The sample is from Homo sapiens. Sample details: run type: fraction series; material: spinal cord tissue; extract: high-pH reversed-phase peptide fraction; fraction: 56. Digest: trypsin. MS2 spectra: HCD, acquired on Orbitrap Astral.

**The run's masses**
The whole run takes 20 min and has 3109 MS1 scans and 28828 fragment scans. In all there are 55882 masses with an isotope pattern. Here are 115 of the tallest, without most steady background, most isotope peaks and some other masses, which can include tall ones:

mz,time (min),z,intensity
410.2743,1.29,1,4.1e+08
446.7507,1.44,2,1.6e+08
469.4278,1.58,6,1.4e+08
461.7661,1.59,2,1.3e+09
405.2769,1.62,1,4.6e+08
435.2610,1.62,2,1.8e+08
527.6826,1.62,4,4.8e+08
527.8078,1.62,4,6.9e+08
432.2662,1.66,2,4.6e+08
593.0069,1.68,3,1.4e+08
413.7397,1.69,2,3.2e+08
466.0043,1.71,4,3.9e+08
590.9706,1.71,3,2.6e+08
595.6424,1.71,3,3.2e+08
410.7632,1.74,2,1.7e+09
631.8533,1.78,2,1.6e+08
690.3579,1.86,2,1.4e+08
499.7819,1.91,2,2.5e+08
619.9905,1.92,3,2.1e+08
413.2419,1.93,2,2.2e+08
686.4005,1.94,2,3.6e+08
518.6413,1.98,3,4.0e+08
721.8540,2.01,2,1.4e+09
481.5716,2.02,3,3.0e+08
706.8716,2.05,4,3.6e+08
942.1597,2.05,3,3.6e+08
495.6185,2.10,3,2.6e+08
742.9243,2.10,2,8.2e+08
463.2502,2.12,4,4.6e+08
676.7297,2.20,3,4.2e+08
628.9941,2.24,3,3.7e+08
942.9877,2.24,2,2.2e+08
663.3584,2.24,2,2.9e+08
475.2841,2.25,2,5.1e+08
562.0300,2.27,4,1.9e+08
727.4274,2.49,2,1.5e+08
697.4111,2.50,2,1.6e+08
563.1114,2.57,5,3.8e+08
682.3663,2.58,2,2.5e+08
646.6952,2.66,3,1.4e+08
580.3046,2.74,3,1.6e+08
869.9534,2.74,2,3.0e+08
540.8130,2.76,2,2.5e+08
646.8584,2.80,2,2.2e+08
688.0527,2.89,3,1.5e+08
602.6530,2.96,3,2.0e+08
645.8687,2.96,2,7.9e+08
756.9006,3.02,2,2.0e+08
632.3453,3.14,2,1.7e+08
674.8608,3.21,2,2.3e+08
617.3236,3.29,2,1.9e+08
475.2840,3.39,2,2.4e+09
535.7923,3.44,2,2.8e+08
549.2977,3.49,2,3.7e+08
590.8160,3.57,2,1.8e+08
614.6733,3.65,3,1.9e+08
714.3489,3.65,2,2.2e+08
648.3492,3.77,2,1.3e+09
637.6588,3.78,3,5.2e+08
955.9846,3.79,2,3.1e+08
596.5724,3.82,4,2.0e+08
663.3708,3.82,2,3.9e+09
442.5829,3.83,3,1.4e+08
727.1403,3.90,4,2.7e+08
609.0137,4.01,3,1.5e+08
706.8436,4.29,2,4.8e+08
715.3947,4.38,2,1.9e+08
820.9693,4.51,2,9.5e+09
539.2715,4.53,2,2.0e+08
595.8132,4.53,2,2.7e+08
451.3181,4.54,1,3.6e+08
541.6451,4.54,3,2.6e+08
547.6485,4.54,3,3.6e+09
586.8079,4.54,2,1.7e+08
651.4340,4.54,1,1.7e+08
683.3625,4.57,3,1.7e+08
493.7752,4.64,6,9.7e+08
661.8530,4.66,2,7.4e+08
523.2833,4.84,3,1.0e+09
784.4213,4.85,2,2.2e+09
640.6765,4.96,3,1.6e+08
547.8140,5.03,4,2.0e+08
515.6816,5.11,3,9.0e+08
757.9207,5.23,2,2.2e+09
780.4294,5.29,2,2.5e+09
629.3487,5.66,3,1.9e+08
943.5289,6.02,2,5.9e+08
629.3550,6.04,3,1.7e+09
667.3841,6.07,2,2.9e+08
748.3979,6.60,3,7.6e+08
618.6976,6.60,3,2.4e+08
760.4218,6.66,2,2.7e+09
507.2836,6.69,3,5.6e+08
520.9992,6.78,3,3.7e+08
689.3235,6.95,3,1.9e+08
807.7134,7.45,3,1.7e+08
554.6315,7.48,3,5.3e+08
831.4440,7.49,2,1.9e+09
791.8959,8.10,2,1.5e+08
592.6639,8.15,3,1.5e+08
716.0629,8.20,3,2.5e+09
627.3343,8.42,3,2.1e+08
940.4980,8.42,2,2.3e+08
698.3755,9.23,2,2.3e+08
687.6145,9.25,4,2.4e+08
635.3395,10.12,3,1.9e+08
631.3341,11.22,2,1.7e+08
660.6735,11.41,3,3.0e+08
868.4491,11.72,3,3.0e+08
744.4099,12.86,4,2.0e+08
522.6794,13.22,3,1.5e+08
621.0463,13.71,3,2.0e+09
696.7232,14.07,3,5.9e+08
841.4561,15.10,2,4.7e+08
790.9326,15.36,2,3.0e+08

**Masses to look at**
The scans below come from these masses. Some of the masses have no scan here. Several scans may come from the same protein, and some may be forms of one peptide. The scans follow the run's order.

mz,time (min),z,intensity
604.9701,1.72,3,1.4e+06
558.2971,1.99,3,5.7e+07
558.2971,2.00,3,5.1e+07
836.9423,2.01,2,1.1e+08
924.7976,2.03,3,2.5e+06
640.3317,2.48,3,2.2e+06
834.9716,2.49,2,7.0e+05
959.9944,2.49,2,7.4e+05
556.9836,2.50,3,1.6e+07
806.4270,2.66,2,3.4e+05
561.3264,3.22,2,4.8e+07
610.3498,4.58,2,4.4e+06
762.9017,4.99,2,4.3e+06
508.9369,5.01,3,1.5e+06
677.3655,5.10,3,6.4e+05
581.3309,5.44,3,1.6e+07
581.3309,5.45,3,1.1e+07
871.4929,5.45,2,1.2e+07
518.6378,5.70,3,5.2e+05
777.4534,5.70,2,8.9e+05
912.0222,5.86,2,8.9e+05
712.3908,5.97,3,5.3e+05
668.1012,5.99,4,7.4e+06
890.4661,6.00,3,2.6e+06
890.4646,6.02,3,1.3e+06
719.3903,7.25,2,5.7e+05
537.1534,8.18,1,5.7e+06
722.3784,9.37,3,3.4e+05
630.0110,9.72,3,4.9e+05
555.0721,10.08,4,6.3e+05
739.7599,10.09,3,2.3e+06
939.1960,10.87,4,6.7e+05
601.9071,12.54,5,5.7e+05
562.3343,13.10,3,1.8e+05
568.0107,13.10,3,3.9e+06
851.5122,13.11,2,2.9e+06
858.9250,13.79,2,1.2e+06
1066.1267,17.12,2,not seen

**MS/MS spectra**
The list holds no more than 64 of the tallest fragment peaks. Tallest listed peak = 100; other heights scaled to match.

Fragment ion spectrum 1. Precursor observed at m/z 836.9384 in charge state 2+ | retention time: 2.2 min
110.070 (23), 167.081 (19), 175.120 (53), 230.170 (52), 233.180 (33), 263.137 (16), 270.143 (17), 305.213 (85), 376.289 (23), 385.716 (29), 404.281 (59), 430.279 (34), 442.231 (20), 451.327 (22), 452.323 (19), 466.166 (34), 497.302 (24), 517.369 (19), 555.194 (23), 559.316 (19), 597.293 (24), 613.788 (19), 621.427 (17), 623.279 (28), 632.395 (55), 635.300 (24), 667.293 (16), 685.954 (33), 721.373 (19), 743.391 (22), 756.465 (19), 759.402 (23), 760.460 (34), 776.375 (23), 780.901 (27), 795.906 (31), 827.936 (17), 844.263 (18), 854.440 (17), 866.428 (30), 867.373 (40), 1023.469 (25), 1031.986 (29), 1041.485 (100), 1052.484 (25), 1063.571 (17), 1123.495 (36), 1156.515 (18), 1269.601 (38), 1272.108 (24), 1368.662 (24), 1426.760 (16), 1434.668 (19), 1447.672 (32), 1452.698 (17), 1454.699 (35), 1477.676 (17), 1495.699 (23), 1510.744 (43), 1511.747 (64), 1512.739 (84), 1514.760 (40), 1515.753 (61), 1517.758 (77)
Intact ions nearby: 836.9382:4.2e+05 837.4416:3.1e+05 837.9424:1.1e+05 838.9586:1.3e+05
Best candidate: (tmtpro)-VIDQHGC(cam)EAIAR
Match confidence: very strong, 99%
Other contenders: none
From: RILP-like protein 1 (RILPL1, Q5EBL4)
Ion assignments: 110.070 -> immonium H; 175.120 -> y1; 305.213 -> whole tag; 376.289 -> a1; 404.281 -> b1; 430.279 -> y4; 517.369 -> b2; 559.316 -> y5; 613.788 -> b8-NH3++; 632.395 -> b3; 635.300 -> y11++; 760.460 -> b4; 776.375 -> y7; 827.936 -> precursor-H2O++; 1023.469 -> y9-H2O; 1041.485 -> y9; 1156.515 -> y10; 1269.601 -> y11

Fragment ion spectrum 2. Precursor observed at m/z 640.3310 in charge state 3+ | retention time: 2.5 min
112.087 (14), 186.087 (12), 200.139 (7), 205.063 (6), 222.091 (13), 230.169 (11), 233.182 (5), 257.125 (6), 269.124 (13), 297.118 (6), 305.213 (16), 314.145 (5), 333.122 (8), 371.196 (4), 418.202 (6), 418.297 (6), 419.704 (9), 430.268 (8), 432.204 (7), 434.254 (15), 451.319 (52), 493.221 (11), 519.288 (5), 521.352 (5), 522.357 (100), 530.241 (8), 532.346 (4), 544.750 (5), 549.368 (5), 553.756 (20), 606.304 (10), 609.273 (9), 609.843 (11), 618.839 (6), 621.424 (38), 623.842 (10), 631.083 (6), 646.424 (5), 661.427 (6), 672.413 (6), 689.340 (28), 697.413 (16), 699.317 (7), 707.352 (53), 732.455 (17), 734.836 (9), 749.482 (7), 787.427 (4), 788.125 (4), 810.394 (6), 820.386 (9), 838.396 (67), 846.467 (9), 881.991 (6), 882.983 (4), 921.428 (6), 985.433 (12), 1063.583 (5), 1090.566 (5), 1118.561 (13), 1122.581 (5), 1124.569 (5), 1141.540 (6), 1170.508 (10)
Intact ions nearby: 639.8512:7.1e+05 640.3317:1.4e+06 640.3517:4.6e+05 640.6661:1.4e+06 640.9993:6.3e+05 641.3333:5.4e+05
Best candidate: (tmtpro)-EGDTMM(ox)GQQVAK(tmtpro)
Match confidence: very strong, 99%
Other contenders: none
From: Prostaglandin reductase 1 (PTGR1, Q14914)
Ion assignments: 186.087 -> internal GQ; 205.063 -> internal M(ox)G; 257.125 -> internal QQ; 305.213 -> whole tag; 314.145 -> internal GQQ; 333.122 -> internal M(ox)GQ; 434.254 -> b1; 451.319 -> y1; 522.357 -> y2; 606.304 -> b3; 621.424 -> y3; 689.340 -> b4-H2O; 707.352 -> b4; 732.455 -> y4-NH3; 749.482 -> y4; 810.394 -> a5; 820.386 -> b5-H2O; 838.396 -> b5; 921.428 -> b6-CH4SO; 985.433 -> b6; 1170.508 -> b8

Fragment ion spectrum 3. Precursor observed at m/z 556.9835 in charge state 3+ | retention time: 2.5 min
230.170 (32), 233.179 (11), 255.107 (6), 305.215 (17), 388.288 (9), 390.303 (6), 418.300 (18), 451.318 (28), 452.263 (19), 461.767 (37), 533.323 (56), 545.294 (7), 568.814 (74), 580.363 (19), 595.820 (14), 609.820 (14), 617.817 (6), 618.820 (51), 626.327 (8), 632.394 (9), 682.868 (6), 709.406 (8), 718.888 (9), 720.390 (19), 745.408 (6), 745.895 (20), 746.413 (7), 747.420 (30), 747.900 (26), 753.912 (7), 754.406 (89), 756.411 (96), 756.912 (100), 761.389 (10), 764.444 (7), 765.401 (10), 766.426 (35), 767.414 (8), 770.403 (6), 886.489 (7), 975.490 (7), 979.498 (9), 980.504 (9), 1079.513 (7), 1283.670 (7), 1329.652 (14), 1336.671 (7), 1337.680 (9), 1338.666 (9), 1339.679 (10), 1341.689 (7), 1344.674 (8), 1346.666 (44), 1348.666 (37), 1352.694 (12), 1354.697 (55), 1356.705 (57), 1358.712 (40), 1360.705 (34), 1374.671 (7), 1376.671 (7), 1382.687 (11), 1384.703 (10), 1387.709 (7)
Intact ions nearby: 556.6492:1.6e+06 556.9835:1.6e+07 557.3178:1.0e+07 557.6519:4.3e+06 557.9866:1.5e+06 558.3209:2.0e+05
Best candidate: (tmtpro)-IDVDRGEEK(tmtpro)
Match confidence: very strong, 99%
Other contenders: none
From: Aquaporin-4 (AQP4, P55087)
Ion assignments: 305.215 -> whole tag; 390.303 -> a1; 418.300 -> b1; 451.318 -> y1; 452.263 -> b5++; 461.767 -> y5++; 533.323 -> b2; 545.294 -> b7++; 568.814 -> y7++; 580.363 -> y2; 609.820 -> b8++; 617.817 -> y8-NH3++; 626.327 -> y8++; 632.394 -> b3; 709.406 -> y3; 747.420 -> b4; 766.426 -> y4; 886.489 -> b5-NH3

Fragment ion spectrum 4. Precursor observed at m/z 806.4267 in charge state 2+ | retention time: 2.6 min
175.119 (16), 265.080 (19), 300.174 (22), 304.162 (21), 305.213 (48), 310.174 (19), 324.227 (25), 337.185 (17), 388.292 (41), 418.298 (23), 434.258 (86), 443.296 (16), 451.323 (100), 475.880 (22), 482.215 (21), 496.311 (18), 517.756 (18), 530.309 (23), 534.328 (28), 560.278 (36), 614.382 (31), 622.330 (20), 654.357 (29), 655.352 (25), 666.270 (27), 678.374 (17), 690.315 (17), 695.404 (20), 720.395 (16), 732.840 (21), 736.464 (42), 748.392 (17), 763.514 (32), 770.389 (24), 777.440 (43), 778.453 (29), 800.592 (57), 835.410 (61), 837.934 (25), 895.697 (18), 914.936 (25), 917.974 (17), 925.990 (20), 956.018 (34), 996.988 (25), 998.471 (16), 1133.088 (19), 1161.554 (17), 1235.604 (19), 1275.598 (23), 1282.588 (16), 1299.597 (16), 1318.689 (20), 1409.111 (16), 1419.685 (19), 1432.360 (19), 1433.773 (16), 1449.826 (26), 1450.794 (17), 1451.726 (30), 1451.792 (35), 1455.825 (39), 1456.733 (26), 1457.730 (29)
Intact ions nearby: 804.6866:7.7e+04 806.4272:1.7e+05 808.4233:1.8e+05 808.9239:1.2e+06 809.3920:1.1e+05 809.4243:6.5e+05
Best candidate: (tmtpro)-EQSADYYK(tmtpro)
Match confidence: strong, 95%
Other contenders: none
From: Beta-soluble NSF attachment protein (NAPB, Q9H115) (or a close relative)
Ion assignments: 305.213 -> whole tag; 434.258 -> b1; 451.323 -> y1; 534.328 -> a2; 614.382 -> y2; 720.395 -> b4; 777.440 -> y3; 835.410 -> b5; 998.471 -> b6; 1161.554 -> b7

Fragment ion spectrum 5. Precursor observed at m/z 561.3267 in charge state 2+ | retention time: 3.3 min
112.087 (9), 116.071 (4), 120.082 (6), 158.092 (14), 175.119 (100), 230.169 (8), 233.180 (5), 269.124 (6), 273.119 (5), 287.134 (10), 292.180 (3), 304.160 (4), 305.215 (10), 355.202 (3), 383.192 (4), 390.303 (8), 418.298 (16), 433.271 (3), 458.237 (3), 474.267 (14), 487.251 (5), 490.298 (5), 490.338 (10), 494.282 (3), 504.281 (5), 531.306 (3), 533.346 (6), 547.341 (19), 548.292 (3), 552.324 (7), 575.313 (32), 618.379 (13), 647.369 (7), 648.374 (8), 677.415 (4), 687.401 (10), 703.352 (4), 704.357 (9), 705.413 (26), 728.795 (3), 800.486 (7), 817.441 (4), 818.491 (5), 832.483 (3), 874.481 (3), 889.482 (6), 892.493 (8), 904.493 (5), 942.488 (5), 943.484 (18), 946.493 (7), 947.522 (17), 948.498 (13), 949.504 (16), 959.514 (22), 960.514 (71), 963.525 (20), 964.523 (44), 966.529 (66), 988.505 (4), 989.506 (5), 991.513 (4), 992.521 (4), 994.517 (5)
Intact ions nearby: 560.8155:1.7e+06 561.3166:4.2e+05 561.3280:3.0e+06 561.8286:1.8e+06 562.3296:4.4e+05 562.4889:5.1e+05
Best candidate: (tmtpro)-LEASIER
Match confidence: moderate, 80%
Other contenders: (tmtpro)-IEASLER [very weak, 20%]
The sequence fits with Ile and with Leu.
From: Guanine nucleotide-binding protein G(I)/G(S)/G(O) subunit gamma-12 (GNG12, Q9UBI6) (or a close relative)
Ion assignments (best match): 112.087 -> immonium R-NH3; 158.092 -> y1-NH3; 175.119 -> y1; 287.134 -> y2-NH3; 304.160 -> y2; 305.215 -> whole tag; 390.303 -> a1; 418.298 -> b1; 487.251 -> y4-NH3; 504.281 -> y4; 547.341 -> b2; 552.324 -> precursor-H2O++; 575.313 -> y5; 618.379 -> b3; 677.415 -> a4; 687.401 -> b4-H2O; 704.357 -> y6; 705.413 -> b4; 800.486 -> b5-H2O; 818.491 -> b5

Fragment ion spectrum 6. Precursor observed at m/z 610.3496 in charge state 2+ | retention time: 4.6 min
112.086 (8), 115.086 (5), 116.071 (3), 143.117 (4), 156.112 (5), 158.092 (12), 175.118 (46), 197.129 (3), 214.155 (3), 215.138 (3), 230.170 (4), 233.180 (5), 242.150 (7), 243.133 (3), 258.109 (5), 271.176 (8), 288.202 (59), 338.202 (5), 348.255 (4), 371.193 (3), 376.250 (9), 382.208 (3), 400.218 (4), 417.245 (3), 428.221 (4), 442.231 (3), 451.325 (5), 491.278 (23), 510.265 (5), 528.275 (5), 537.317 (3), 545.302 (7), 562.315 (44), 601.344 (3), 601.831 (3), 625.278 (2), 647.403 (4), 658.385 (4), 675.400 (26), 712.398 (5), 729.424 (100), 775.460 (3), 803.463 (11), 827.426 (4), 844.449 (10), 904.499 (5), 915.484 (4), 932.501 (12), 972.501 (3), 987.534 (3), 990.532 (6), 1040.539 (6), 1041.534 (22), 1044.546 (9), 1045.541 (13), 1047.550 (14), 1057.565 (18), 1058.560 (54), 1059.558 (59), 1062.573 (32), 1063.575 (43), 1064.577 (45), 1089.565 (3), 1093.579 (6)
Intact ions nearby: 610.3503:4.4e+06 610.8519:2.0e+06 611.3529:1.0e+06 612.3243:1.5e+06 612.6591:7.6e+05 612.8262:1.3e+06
Best candidate: (tmtpro)-ADALQELR
Match confidence: very strong, 99%
Other contenders: none
From: Prelamin-A/C (LMNA, P02545)
Ion assignments: 112.086 -> immonium R-NH3; 158.092 -> y1-NH3; 175.118 -> y1; 214.155 -> internal LQ-CO; 215.138 -> internal EL-CO; 242.150 -> internal LQ; 243.133 -> internal EL; 258.109 -> internal QE; 271.176 -> y2-NH3; 288.202 -> y2; 348.255 -> a1; 371.193 -> internal LQE; 376.250 -> b1; 400.218 -> y3-NH3; 417.245 -> y3; 442.231 -> internal ALQE; 491.278 -> b2; 528.275 -> y4-NH3; 545.302 -> y4; 562.315 -> b3; 601.344 -> precursor-H2O++; 601.831 -> precursor-NH3++; 647.403 -> a4; 658.385 -> y5; 675.400 -> b4; 712.398 -> y6-NH3; 729.424 -> y6; 775.460 -> a5; 803.463 -> b5; 827.426 -> y7-NH3; 844.449 -> y7; 904.499 -> a6; 915.484 -> b6-NH3; 932.501 -> b6

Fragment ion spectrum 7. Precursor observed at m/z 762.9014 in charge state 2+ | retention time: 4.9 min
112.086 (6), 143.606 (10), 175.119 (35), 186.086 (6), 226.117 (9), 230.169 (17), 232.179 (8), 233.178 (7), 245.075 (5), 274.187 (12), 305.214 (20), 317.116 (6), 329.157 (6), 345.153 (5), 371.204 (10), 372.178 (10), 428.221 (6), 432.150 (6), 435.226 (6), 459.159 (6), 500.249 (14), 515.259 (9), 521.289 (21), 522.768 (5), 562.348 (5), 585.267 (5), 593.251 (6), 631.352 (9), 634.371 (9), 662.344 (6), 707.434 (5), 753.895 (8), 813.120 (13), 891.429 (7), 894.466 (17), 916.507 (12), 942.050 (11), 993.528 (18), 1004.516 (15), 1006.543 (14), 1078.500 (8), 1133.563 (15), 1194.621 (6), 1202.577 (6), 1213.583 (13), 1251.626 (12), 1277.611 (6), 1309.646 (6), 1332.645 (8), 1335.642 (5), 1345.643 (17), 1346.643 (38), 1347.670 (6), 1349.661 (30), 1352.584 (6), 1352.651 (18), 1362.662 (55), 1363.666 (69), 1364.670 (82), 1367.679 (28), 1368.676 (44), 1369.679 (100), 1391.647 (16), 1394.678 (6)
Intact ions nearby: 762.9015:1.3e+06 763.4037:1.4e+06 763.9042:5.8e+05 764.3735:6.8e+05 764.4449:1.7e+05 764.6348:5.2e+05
Best candidate: (tmtpro)-SELEMVSGNVR
Match confidence: very strong, 99%
Other contenders: none
From: Target of Myb1 membrane trafficking protein (TOM1, O60784)
Ion assignments: 112.086 -> immonium R-NH3; 175.119 -> y1; 274.187 -> y2; 305.214 -> whole tag; 371.204 -> y3-NH3; 372.178 -> internal ELE; 428.221 -> y4-NH3; 515.259 -> y5-NH3; 521.289 -> b2; 631.352 -> y6; 634.371 -> b3; 753.895 -> precursor-H2O++; 891.429 -> y8; 894.466 -> b5; 993.528 -> b6; 1004.516 -> y9; 1133.563 -> y10; 1251.626 -> b9

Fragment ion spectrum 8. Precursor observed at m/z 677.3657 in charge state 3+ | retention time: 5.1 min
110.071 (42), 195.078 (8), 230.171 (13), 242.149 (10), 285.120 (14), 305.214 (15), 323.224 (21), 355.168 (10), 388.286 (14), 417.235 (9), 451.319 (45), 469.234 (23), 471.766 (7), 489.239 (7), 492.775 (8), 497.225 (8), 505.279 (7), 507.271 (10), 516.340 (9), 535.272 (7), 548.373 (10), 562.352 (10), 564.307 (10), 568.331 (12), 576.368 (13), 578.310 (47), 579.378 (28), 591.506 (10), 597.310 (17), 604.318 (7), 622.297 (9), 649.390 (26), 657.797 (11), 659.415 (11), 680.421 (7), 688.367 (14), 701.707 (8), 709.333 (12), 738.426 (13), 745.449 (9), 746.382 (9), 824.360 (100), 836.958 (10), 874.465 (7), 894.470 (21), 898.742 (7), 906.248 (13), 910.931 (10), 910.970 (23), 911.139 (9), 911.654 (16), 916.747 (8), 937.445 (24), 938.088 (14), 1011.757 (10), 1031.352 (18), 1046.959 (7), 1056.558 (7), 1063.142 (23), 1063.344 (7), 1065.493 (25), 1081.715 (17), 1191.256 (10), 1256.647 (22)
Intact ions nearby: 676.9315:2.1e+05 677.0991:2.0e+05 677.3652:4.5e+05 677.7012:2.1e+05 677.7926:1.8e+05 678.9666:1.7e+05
Best candidate: (tmtpro)-SDDSDLQLATTQK(tmtpro)
Match confidence: very strong, 99%
Other contenders: none
From: Importin subunit alpha-7 (KPNA6, O60684)
Ion assignments: 305.214 -> whole tag; 451.319 -> y1; 507.271 -> b2; 562.352 -> y2-NH3; 579.378 -> y2; 622.297 -> b3; 680.421 -> y3; 709.333 -> b4; 824.360 -> b5; 937.445 -> b6; 1065.493 -> b7

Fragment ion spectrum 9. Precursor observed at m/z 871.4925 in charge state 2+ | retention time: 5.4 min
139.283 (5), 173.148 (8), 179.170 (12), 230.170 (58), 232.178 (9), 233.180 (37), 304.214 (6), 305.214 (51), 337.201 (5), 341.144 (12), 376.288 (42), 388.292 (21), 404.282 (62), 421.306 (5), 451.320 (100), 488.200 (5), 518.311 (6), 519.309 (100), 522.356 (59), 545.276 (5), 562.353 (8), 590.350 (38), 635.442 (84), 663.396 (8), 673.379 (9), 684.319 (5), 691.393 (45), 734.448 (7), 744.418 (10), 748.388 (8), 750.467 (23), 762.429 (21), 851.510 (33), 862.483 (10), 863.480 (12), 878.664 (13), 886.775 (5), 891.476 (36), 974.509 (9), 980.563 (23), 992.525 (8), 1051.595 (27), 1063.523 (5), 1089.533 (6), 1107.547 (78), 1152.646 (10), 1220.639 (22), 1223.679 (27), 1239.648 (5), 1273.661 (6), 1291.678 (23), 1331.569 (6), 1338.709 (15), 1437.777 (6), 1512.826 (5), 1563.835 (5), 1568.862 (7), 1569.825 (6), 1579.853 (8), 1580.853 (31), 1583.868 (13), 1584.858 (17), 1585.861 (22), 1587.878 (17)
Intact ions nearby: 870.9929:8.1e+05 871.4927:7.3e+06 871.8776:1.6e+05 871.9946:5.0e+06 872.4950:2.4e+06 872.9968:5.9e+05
Best candidate: (tmtpro)-VDATAETDLAK(tmtpro)
Match confidence: very strong, 99%
Other contenders: none
From: Protein disulfide-isomerase A4 (PDIA4, P13667)
Ion assignments: 305.214 -> whole tag; 376.288 -> a1; 404.282 -> b1; 451.320 -> y1; 519.309 -> b2; 522.356 -> y2; 562.353 -> a3; 590.350 -> b3; 635.442 -> y3; 663.396 -> a4; 673.379 -> b4-H2O; 691.393 -> b4; 744.418 -> b5-H2O; 750.467 -> y4; 762.429 -> b5; 851.510 -> y5; 862.483 -> precursor-H2O++; 863.480 -> a6; 891.476 -> b6; 974.509 -> b7-H2O; 980.563 -> y6; 992.525 -> b7; 1051.595 -> y7; 1089.533 -> b8-H2O; 1107.547 -> b8; 1152.646 -> y8; 1220.639 -> b9; 1223.679 -> y9; 1273.661 -> b10-H2O; 1291.678 -> b10; 1338.709 -> y10

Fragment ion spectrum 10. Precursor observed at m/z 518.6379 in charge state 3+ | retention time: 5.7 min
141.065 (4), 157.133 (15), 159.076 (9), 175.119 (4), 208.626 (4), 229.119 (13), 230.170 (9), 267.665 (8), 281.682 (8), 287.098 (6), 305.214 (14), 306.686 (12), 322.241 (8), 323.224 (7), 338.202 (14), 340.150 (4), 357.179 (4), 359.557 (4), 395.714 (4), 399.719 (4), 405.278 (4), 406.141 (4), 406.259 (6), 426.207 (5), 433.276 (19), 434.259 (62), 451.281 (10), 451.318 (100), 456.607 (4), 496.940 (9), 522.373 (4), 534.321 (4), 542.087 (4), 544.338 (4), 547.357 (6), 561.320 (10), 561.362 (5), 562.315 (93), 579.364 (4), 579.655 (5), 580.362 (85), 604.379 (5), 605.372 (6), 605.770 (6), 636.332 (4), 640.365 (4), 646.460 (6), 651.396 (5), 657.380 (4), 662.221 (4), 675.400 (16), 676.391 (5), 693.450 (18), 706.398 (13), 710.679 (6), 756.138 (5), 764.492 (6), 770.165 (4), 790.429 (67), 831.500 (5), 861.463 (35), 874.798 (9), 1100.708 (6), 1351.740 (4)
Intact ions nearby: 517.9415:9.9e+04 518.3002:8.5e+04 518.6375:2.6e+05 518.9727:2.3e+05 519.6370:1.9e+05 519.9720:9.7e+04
Best candidate: (tmtpro)-EQLDALEK(tmtpro)
Match confidence: very strong, 99%
Other contenders: none
From: Intersectin-2 (ITSN2, Q9NZM3)
Ion assignments: 229.119 -> internal LD; 281.682 -> y2-H2O++; 305.214 -> whole tag; 357.179 -> internal QLD; 406.259 -> a1; 434.259 -> b1; 451.318 -> y1; 534.321 -> a2; 562.315 -> b2; 580.362 -> y2; 657.380 -> b3-H2O; 675.400 -> b3; 693.450 -> y3; 764.492 -> y4; 790.429 -> b4; 861.463 -> b5

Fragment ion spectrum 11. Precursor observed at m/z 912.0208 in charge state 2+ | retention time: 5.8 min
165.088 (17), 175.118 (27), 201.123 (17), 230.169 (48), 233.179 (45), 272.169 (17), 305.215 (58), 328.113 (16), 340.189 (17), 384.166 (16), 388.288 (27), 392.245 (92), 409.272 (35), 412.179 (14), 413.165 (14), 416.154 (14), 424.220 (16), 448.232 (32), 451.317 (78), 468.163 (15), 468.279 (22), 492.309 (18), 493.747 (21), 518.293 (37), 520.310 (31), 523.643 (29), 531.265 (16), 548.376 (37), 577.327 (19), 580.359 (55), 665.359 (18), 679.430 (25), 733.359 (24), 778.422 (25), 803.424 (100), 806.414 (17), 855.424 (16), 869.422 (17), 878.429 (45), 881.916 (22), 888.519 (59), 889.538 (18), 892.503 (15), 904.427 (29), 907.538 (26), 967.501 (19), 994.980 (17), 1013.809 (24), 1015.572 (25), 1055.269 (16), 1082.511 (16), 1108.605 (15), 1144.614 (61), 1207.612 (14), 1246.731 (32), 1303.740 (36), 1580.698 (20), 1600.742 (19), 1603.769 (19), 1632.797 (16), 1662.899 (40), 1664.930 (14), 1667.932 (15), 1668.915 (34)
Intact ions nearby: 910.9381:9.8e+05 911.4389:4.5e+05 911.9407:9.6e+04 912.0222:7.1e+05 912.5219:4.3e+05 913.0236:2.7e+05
Best candidate: (tmtpro)-SQGPEIVEVEK(tmtpro)
Match confidence: very strong, 99%
Other contenders: none
From: Macrophage mannose receptor 1 (MRC1, P22897)
Ion assignments: 305.215 -> whole tag; 340.189 -> internal PEI; 392.245 -> b1; 412.179 -> internal QGPE; 451.317 -> y1; 492.309 -> a2; 520.310 -> b2; 577.327 -> b3; 580.359 -> y2; 679.430 -> y3; 803.424 -> b5; 889.538 -> y5-H2O; 907.538 -> y5; 1015.572 -> b7; 1144.614 -> b8; 1246.731 -> y8; 1303.740 -> y9

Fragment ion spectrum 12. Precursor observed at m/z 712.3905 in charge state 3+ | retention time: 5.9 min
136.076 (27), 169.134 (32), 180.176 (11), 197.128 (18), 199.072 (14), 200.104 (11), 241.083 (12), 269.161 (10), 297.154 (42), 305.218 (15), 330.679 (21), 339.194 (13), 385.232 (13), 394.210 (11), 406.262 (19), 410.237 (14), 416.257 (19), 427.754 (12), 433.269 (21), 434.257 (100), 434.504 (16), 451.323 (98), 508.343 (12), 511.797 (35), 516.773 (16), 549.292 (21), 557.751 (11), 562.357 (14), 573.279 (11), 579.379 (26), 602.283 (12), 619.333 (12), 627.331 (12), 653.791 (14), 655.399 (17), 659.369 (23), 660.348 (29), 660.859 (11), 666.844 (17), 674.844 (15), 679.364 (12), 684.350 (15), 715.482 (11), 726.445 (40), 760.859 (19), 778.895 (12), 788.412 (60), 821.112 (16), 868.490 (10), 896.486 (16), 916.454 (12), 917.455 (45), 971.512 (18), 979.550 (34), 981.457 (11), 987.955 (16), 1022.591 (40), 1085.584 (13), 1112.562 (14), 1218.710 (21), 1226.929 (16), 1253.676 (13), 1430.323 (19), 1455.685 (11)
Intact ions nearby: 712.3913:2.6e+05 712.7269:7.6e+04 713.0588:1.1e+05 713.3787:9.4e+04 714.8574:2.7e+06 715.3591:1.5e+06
Best candidate: (tmtpro)-EPEQEPVPAQFQK(tmtpro)
Match confidence: very strong, 99%
Other contenders: none
From: Zinc finger protein 512 (ZNF512, Q96ME7)
Ion assignments: 297.154 -> internal PAQ; 406.262 -> a1; 427.754 -> y4++; 434.257 -> b1; 451.323 -> y1; 511.797 -> y6++; 562.357 -> y2-NH3; 579.379 -> y2; 660.348 -> b3; 726.445 -> y3; 788.412 -> b4; 917.455 -> b5; 1022.591 -> y6; 1218.710 -> y8

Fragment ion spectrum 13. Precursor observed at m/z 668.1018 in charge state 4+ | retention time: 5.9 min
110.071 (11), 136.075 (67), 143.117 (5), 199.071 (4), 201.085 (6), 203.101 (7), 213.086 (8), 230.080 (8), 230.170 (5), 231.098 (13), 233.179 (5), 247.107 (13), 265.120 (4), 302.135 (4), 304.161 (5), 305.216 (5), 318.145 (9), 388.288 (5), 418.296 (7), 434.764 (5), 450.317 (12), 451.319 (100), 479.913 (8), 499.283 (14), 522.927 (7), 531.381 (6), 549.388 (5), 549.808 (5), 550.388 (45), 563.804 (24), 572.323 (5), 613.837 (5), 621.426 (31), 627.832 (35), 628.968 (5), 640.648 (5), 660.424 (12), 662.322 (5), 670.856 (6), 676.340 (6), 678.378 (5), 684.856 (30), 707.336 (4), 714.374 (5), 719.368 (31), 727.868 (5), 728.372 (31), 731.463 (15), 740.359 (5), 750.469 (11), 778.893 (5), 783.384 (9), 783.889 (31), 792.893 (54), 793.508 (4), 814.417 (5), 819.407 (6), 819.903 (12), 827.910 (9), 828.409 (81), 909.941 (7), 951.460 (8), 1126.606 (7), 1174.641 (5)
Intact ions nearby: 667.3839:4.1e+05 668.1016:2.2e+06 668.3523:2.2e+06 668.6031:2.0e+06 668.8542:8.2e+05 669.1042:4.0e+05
Best candidate: (tmtpro)-LLEAHEEQNSEAYTEAVK(tmtpro)
Match confidence: very strong, 99%
Other contenders: none
From: Beta-soluble NSF attachment protein (NAPB, Q9H115)
Ion assignments: 110.071 -> immonium H; 136.075 -> immonium Y; 201.085 -> internal EA; 203.101 -> internal TE-CO; 213.086 -> internal TE-H2O; 231.098 -> internal TE; 247.107 -> internal YT-H2O; 265.120 -> internal YT; 302.135 -> internal TEA; 305.216 -> whole tag; 418.296 -> b1; 434.764 -> b5++; 451.319 -> y1; 499.283 -> b6++; 531.381 -> b2; 550.388 -> y2; 563.804 -> b7++; 621.426 -> y3; 627.832 -> b8++; 660.424 -> b3; 676.340 -> b9-NH3++; 684.856 -> b9++; 719.368 -> b10-H2O++; 728.372 -> b10++; 731.463 -> b4; 750.469 -> y4; 783.889 -> b11-H2O++; 792.893 -> b11++; 819.407 -> b12-H2O++; 819.903 -> b12-NH3++; 827.910 -> y12-H2O++; 828.409 -> b12++; 909.941 -> b13++; 951.460 -> b14-H2O++; 1126.606 -> b7

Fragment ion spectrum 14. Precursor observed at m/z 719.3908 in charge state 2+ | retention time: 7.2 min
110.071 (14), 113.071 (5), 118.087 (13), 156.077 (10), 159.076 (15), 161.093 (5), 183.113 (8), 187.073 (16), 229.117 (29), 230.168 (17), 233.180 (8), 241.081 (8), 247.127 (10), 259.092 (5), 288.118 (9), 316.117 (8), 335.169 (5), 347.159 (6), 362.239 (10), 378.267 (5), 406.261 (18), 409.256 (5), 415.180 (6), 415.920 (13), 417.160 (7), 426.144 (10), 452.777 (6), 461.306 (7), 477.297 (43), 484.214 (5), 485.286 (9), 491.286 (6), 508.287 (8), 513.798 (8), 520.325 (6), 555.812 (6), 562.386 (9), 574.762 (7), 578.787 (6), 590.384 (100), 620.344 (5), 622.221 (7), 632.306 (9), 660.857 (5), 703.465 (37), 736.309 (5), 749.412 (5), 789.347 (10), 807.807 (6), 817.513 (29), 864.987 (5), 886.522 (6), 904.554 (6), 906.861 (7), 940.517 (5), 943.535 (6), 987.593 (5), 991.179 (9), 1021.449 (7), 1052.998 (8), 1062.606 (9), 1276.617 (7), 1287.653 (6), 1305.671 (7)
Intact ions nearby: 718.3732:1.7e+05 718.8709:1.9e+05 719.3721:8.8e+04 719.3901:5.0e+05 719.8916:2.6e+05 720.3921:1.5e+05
Best candidate: (tmtpro)-TALINSTGEEV
Match confidence: very strong, 99%
Other contenders: none
From: Prelamin-A/C (LMNA, P02545)
Ion assignments: 118.087 -> y1; 159.076 -> internal TG; 187.073 -> internal GE; 229.117 -> y2-H2O; 241.081 -> internal EE-H2O; 247.127 -> y2; 259.092 -> internal EE; 288.118 -> internal TGE; 378.267 -> a1; 406.261 -> b1; 415.180 -> y4-H2O; 417.160 -> internal TGEE; 477.297 -> b2; 562.386 -> a3; 590.384 -> b3; 703.465 -> b4; 817.513 -> b5; 886.522 -> b6-H2O; 904.554 -> b6; 987.593 -> b7-H2O; 1062.606 -> b8

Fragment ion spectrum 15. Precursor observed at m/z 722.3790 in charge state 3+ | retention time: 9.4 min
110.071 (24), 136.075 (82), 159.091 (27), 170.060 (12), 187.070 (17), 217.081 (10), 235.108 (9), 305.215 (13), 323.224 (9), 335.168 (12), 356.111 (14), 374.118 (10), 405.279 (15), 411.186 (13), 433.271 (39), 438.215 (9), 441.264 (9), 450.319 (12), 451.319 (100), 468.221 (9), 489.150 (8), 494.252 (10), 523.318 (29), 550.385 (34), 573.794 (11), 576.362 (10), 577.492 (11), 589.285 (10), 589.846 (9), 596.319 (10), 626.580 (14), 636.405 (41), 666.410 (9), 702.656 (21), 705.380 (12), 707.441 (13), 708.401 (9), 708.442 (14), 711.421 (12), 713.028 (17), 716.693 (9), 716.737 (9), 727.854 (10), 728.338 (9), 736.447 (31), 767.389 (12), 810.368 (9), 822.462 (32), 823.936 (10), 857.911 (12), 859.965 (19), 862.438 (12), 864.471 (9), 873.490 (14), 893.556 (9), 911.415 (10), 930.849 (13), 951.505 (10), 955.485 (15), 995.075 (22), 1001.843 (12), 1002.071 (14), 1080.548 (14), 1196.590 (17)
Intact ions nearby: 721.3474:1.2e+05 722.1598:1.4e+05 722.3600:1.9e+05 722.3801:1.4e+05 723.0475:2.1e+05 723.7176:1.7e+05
Best candidate: (tmtpro)-FAIADEEDYAGEVK(tmtpro)
Match confidence: very strong, 99%
Other contenders: none
From: Protein disulfide-isomerase A4 (PDIA4, P13667)
Ion assignments: 136.075 -> immonium Y; 305.215 -> whole tag; 374.118 -> internal DEE; 451.319 -> y1; 523.318 -> b2; 550.385 -> y2; 636.405 -> b3; 707.441 -> b4; 716.693 -> precursor-NH3+++; 736.447 -> y4; 822.462 -> b5; 951.505 -> b6; 1080.548 -> b7; 1196.590 -> y8-H2O

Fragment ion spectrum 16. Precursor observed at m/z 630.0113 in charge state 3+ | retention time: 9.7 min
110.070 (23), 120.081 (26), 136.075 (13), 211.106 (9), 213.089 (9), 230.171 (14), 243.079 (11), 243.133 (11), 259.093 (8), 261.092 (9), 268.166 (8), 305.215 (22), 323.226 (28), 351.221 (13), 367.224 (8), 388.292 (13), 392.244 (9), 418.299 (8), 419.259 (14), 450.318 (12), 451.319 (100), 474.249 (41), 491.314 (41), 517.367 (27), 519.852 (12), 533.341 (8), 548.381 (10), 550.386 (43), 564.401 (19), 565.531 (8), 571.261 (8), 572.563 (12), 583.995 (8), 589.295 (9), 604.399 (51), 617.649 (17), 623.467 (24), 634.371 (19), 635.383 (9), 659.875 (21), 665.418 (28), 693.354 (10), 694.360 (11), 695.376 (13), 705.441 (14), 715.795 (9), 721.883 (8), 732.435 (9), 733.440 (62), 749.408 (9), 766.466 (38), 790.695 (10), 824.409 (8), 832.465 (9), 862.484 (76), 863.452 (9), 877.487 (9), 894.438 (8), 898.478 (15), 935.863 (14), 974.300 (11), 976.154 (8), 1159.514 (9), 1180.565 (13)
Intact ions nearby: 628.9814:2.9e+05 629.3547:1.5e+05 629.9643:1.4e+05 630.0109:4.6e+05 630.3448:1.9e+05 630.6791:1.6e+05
Best candidate: (tmtpro)-SVLEEMETDVK(tmtpro)
Match confidence: very strong, 99%
Other contenders: none
From: Cullin-7 (CUL7, Q14999)
Ion assignments: 305.215 -> whole tag; 392.244 -> b1; 451.319 -> y1; 491.314 -> b2; 550.386 -> y2; 604.399 -> b3; 665.418 -> y3; 705.441 -> a4; 733.440 -> b4; 766.466 -> y4; 862.484 -> b5; 877.487 -> y5-H2O

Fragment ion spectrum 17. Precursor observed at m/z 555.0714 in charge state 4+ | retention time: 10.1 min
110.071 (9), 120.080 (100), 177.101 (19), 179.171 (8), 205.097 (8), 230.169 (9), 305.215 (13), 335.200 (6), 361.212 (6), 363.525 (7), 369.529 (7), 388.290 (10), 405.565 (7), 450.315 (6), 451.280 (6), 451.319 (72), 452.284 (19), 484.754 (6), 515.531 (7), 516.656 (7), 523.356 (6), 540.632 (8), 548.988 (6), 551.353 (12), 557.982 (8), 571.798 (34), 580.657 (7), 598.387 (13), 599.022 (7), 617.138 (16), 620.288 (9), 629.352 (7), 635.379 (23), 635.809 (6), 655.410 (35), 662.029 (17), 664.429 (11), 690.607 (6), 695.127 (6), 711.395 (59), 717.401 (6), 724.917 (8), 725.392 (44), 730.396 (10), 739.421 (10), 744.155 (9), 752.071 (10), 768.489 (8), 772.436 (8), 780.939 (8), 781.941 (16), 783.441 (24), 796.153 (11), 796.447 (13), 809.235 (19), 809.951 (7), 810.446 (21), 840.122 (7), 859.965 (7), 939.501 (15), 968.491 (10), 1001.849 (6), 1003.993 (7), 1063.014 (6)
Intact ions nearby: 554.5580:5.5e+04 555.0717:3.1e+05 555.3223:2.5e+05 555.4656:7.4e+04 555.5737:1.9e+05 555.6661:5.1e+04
Best candidate: (tmtpro)-FVTSC(cam)SRPPLLGFK(tmtpro)
Match confidence: very strong, 99%
Other contenders: none
From: Ubiquitin-protein ligase E3C (UBE3C, Q15386)
Ion assignments: 120.080 -> immonium F; 177.101 -> internal GF-CO; 205.097 -> internal GF; 305.215 -> whole tag; 451.319 -> y1; 452.284 -> b1; 523.356 -> a2; 551.353 -> b2; 571.798 -> b7++; 598.387 -> y2; 655.410 -> y3; 725.392 -> b10++; 739.421 -> b4; 768.489 -> y4; 781.941 -> b11++; 783.441 -> y11++; 810.446 -> b12++; 968.491 -> b6-H2O

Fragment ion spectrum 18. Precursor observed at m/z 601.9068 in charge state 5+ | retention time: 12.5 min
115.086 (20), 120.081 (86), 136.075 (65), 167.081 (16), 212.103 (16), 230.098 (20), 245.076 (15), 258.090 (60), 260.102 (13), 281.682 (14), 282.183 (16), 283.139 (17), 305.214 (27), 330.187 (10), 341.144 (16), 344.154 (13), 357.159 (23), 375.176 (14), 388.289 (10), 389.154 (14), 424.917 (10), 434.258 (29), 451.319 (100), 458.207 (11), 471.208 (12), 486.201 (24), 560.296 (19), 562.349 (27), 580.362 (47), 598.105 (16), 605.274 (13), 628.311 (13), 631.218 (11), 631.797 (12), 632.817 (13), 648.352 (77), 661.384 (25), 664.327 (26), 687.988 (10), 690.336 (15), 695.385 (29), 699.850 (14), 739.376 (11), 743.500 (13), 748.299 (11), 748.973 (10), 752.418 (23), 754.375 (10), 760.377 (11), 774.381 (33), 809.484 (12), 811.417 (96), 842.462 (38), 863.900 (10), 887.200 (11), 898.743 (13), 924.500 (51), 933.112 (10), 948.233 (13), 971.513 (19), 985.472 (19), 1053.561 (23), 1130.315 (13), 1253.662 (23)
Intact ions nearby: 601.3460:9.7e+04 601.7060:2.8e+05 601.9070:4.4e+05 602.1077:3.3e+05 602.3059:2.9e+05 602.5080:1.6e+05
Best candidate: (tmtpro)-EVDYLETQNPALPC(cam)VEFDEK(tmtpro) with an M+1 precursor
Match confidence: very strong, 98%
Other contenders: none
From: Olfactomedin-like protein 3 (OLFML3, Q9NRN5)
Ion assignments: 120.081 -> immonium F; 136.075 -> immonium Y; 212.103 -> internal NP; 230.098 -> internal PC(cam)-CO; 245.076 -> internal DE; 258.090 -> internal PC(cam); 281.682 -> y2-H2O++; 282.183 -> internal PAL; 283.139 -> internal NPA; 305.214 -> whole tag; 344.154 -> internal TQN; 357.159 -> internal PC(cam)V; 434.258 -> b1; 451.319 -> y1; 486.201 -> internal PC(cam)VE; 562.349 -> y2-H2O; 580.362 -> y2; 598.105 -> precursor-H2O^5; 648.352 -> b3; 664.327 -> y8++; 695.385 -> y3; 748.299 -> internal PC(cam)VEFD; 811.417 -> b4; 842.462 -> y4; 924.500 -> b5; 971.513 -> y5; 1053.561 -> b6

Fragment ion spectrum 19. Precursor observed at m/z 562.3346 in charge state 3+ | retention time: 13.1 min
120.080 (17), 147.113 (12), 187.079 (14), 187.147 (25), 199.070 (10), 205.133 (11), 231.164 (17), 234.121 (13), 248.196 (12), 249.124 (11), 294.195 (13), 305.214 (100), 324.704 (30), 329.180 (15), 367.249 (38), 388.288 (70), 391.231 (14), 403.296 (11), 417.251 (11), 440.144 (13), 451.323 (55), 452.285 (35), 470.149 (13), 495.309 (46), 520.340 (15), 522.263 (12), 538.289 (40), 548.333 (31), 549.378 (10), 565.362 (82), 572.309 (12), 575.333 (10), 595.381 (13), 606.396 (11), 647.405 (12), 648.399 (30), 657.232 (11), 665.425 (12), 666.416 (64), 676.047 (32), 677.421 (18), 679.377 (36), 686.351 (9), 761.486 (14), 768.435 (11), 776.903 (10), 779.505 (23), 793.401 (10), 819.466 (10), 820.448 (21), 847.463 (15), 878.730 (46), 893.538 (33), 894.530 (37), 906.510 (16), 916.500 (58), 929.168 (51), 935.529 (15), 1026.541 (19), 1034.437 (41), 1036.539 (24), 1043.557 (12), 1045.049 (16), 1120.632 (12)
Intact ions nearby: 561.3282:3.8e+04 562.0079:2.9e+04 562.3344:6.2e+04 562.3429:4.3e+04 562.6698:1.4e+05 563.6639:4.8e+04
Best candidate: (tmtpro)-FLTINIMN(-nh3)K(tmtpro)
Match confidence: moderate, 75%
Other contenders: something unlisted [very weak, 25%]
From: Prolyl endopeptidase-like (PREPL, Q4J6C6), if the peptide is right
Ion assignments: 120.080 -> immonium F; 305.214 -> whole tag; 329.180 -> internal TIN; 451.323 -> y1; 452.285 -> b1; 548.333 -> y2; 565.362 -> b2; 648.399 -> b3-H2O; 666.416 -> b3; 679.377 -> y3; 761.486 -> b4-H2O; 779.505 -> b4; 893.538 -> b5; 906.510 -> y5; 1120.632 -> y7

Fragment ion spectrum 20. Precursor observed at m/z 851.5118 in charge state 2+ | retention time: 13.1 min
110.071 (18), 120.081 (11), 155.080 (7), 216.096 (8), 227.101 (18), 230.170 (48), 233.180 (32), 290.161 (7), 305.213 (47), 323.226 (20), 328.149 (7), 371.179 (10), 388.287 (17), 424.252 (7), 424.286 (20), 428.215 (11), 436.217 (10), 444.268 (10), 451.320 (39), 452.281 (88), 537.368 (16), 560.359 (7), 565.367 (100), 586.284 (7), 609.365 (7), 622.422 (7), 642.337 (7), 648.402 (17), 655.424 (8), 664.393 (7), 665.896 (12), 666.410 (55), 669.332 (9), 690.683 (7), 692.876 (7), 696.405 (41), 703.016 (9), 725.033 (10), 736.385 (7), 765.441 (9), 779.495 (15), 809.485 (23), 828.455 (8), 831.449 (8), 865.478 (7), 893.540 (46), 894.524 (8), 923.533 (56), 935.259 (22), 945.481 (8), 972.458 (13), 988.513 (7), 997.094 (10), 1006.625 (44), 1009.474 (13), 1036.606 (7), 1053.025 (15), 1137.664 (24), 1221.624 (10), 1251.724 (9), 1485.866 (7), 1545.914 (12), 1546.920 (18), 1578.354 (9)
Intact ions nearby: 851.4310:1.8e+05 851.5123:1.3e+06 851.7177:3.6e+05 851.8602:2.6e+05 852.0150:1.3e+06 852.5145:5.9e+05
Best candidate: (tmtpro)-FLTINIMNK(tmtpro)
Match confidence: very strong, 99%
Other contenders: none
From: Prolyl endopeptidase-like (PREPL, Q4J6C6)
Ion assignments: 120.081 -> immonium F; 305.213 -> whole tag; 424.286 -> a1; 451.320 -> y1; 452.281 -> b1; 537.368 -> a2; 565.367 -> b2; 648.402 -> b3-H2O; 666.410 -> b3; 696.405 -> y3; 779.495 -> b4; 809.485 -> y4; 893.540 -> b5; 923.533 -> y5; 1006.625 -> b6; 1036.606 -> y6; 1137.664 -> b7; 1251.724 -> b8

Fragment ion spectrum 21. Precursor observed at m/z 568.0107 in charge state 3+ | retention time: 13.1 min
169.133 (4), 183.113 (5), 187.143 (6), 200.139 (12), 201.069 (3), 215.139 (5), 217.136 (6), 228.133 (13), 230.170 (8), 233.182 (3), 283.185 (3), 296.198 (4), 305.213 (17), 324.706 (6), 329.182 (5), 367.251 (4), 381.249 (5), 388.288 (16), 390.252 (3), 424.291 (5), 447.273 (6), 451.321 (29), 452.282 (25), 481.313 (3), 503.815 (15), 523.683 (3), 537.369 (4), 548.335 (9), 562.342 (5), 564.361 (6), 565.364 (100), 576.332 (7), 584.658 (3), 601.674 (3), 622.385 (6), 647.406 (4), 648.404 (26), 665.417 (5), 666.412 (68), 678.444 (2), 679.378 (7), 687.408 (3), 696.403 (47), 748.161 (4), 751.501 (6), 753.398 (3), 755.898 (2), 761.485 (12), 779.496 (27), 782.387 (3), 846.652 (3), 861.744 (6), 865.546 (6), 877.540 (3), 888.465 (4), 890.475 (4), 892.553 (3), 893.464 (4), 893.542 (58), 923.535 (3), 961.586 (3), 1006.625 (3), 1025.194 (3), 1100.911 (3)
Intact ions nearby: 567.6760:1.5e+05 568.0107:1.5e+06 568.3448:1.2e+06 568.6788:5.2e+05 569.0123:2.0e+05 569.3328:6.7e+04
Same neutral mass as scan 20, in a different charge state and at about the same time. Shared peaks include scan 20's b2, b3, b4, b5, b6, y1, y3 and y5.
Best candidate: (tmtpro)-FLTINIMNK(tmtpro)
Match confidence: very strong, 99%
Other contenders: none
From: Prolyl endopeptidase-like (PREPL, Q4J6C6)
Ion assignments: 187.143 -> internal LT-CO; 200.139 -> internal IN-CO; 215.139 -> internal LT; 228.133 -> internal IN; 283.185 -> y2++; 305.213 -> whole tag; 329.182 -> internal TIN; 424.291 -> a1; 451.321 -> y1; 452.282 -> b1; 537.369 -> a2; 548.335 -> y2-NH3; 562.342 -> precursor-NH3+++; 565.364 -> b2; 648.404 -> b3-H2O; 666.412 -> b3; 679.378 -> y3-NH3; 696.403 -> y3; 751.501 -> a4; 761.485 -> b4-H2O; 779.496 -> b4; 865.546 -> a5; 893.542 -> b5; 923.535 -> y5; 1006.625 -> b6

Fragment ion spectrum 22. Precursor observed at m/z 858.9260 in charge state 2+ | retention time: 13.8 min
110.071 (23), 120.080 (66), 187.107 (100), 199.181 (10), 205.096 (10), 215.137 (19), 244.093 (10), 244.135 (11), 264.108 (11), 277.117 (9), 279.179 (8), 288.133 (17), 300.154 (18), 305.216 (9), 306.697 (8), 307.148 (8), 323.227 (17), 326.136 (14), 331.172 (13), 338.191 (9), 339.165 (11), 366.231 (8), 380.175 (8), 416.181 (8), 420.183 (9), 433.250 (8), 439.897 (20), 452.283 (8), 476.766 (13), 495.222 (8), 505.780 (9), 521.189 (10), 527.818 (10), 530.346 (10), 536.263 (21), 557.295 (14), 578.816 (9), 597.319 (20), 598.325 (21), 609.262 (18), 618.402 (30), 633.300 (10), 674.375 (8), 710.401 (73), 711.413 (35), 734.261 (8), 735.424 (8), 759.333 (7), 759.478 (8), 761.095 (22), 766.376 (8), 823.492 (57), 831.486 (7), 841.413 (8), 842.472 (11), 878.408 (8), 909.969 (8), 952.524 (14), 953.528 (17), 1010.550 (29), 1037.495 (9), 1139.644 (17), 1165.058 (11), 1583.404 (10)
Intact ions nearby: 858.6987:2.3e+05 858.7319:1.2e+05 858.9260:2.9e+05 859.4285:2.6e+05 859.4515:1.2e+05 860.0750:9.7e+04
Best candidate: (tmtpro)-EYIIEGFENMPA
Match confidence: weak, 60%
Other contenders: something unlisted [weak, 40%]
From: Prostaglandin reductase 1 (PTGR1, Q14914), if the peptide is right
Ion assignments: 120.080 -> immonium F; 187.107 -> y2; 300.154 -> internal IEG; 305.216 -> whole tag; 597.319 -> b2; 710.401 -> b3; 823.492 -> b4; 952.524 -> b5; 953.528 -> b5 M+1

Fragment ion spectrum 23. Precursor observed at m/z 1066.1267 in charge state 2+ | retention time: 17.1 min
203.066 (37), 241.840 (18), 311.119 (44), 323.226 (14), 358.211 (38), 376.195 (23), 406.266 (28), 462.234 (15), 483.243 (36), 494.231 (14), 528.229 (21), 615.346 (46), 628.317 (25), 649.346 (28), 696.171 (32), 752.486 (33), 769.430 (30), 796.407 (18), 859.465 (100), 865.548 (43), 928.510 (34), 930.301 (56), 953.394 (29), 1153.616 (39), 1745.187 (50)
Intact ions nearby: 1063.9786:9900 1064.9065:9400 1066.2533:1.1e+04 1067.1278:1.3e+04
Best candidate: (tmtpro)-TDQFPLFLIIMGK(tmtpro)
Match confidence: strong, 90%
Other contenders: none
From: FAS-associated factor 1 (FAF1, Q9UNN5)
Ion assignments: 406.266 -> b1; 649.346 -> b3; 796.407 -> b4; 865.548 -> y5; 1153.616 -> b7

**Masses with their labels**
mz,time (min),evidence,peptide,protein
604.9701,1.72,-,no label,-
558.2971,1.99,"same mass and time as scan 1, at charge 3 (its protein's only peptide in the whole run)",(tmtpro)-VIDQHGC(cam)EAIAR,RILPL1 (rests on one peptide)
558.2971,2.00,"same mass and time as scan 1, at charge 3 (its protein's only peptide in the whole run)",(tmtpro)-VIDQHGC(cam)EAIAR,RILPL1 (rests on one peptide)
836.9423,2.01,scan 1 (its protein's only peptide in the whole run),(tmtpro)-VIDQHGC(cam)EAIAR,RILPL1 (rests on one peptide)
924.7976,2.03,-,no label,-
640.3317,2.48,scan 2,(tmtpro)-EGDTMM(ox)GQQVAK(tmtpro),PTGR1
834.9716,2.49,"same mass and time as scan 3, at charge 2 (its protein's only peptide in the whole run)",(tmtpro)-IDVDRGEEK(tmtpro),AQP4 (rests on one peptide)
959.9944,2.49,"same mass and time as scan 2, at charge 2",(tmtpro)-EGDTMM(ox)GQQVAK(tmtpro),PTGR1
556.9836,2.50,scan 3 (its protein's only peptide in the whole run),(tmtpro)-IDVDRGEEK(tmtpro),AQP4 (rests on one peptide)
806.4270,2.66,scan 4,(tmtpro)-EQSADYYK(tmtpro),NAPB (or a close relative)
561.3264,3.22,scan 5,(tmtpro)-LEASIER (I or L uncertain),GNG12 (or a close relative)
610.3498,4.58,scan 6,(tmtpro)-ADALQELR,LMNA
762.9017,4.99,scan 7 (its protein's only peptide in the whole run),(tmtpro)-SELEMVSGNVR,TOM1 (rests on one peptide)
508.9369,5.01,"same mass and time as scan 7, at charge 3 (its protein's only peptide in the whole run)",(tmtpro)-SELEMVSGNVR,TOM1 (rests on one peptide)
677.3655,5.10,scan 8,(tmtpro)-SDDSDLQLATTQK(tmtpro),KPNA6
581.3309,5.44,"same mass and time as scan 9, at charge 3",(tmtpro)-VDATAETDLAK(tmtpro),PDIA4
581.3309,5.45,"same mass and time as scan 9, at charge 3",(tmtpro)-VDATAETDLAK(tmtpro),PDIA4
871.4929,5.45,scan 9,(tmtpro)-VDATAETDLAK(tmtpro),PDIA4
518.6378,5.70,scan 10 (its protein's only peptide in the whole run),(tmtpro)-EQLDALEK(tmtpro),ITSN2 (rests on one peptide)
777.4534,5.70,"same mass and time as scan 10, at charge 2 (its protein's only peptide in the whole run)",(tmtpro)-EQLDALEK(tmtpro),ITSN2 (rests on one peptide)
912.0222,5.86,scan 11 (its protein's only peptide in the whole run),(tmtpro)-SQGPEIVEVEK(tmtpro),MRC1 (rests on one peptide)
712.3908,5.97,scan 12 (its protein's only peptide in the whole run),(tmtpro)-EPEQEPVPAQFQK(tmtpro),ZNF512 (rests on one peptide)
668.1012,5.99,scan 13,(tmtpro)-LLEAHEEQNSEAYTEAVK(tmtpro),NAPB
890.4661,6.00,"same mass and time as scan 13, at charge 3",(tmtpro)-LLEAHEEQNSEAYTEAVK(tmtpro),NAPB
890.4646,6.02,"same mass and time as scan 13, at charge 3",(tmtpro)-LLEAHEEQNSEAYTEAVK(tmtpro),NAPB
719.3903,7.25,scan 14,(tmtpro)-TALINSTGEEV,LMNA
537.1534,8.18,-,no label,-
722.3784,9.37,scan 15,(tmtpro)-FAIADEEDYAGEVK(tmtpro),PDIA4
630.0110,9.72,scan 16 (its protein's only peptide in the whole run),(tmtpro)-SVLEEMETDVK(tmtpro),CUL7 (rests on one peptide)
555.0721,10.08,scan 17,(tmtpro)-FVTSC(cam)SRPPLLGFK(tmtpro),UBE3C
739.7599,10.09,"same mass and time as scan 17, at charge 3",(tmtpro)-FVTSC(cam)SRPPLLGFK(tmtpro),UBE3C
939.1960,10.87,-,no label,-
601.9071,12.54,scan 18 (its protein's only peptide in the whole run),(tmtpro)-EVDYLETQNPALPC(cam)VEFDEK(tmtpro) with an M+1 precursor,OLFML3 (rests on one peptide)
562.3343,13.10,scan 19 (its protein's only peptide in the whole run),(tmtpro)-FLTINIMN(-nh3)K(tmtpro) (uncertain),"PREPL, if the peptide is right (rests on one peptide)"
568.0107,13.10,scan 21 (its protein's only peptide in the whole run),(tmtpro)-FLTINIMNK(tmtpro),PREPL (rests on one peptide)
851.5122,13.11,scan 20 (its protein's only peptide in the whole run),(tmtpro)-FLTINIMNK(tmtpro),PREPL (rests on one peptide)
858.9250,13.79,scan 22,(tmtpro)-EYIIEGFENMPA (uncertain),"PTGR1, if the peptide is right"
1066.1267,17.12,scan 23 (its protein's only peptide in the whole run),(tmtpro)-TDQFPLFLIIMGK(tmtpro),FAF1 (rests on one peptide)

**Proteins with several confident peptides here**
- Scans 4 and 13: 2 peptides of Beta-soluble NSF attachment protein (NAPB, Q9H115). These scans cover residues 146-153 and 247-264 of its 298 residues. 1 of the peptides could also come from a close relative.
- Scans 6 and 14: 2 peptides of Prelamin-A/C (LMNA, P02545). These scans cover residues 242-249 and 528-538 of its 664 residues.
- Scans 9 and 15: 2 peptides of Protein disulfide-isomerase A4 (PDIA4, P13667). These scans cover residues 235-245 and 450-463 of its 645 residues.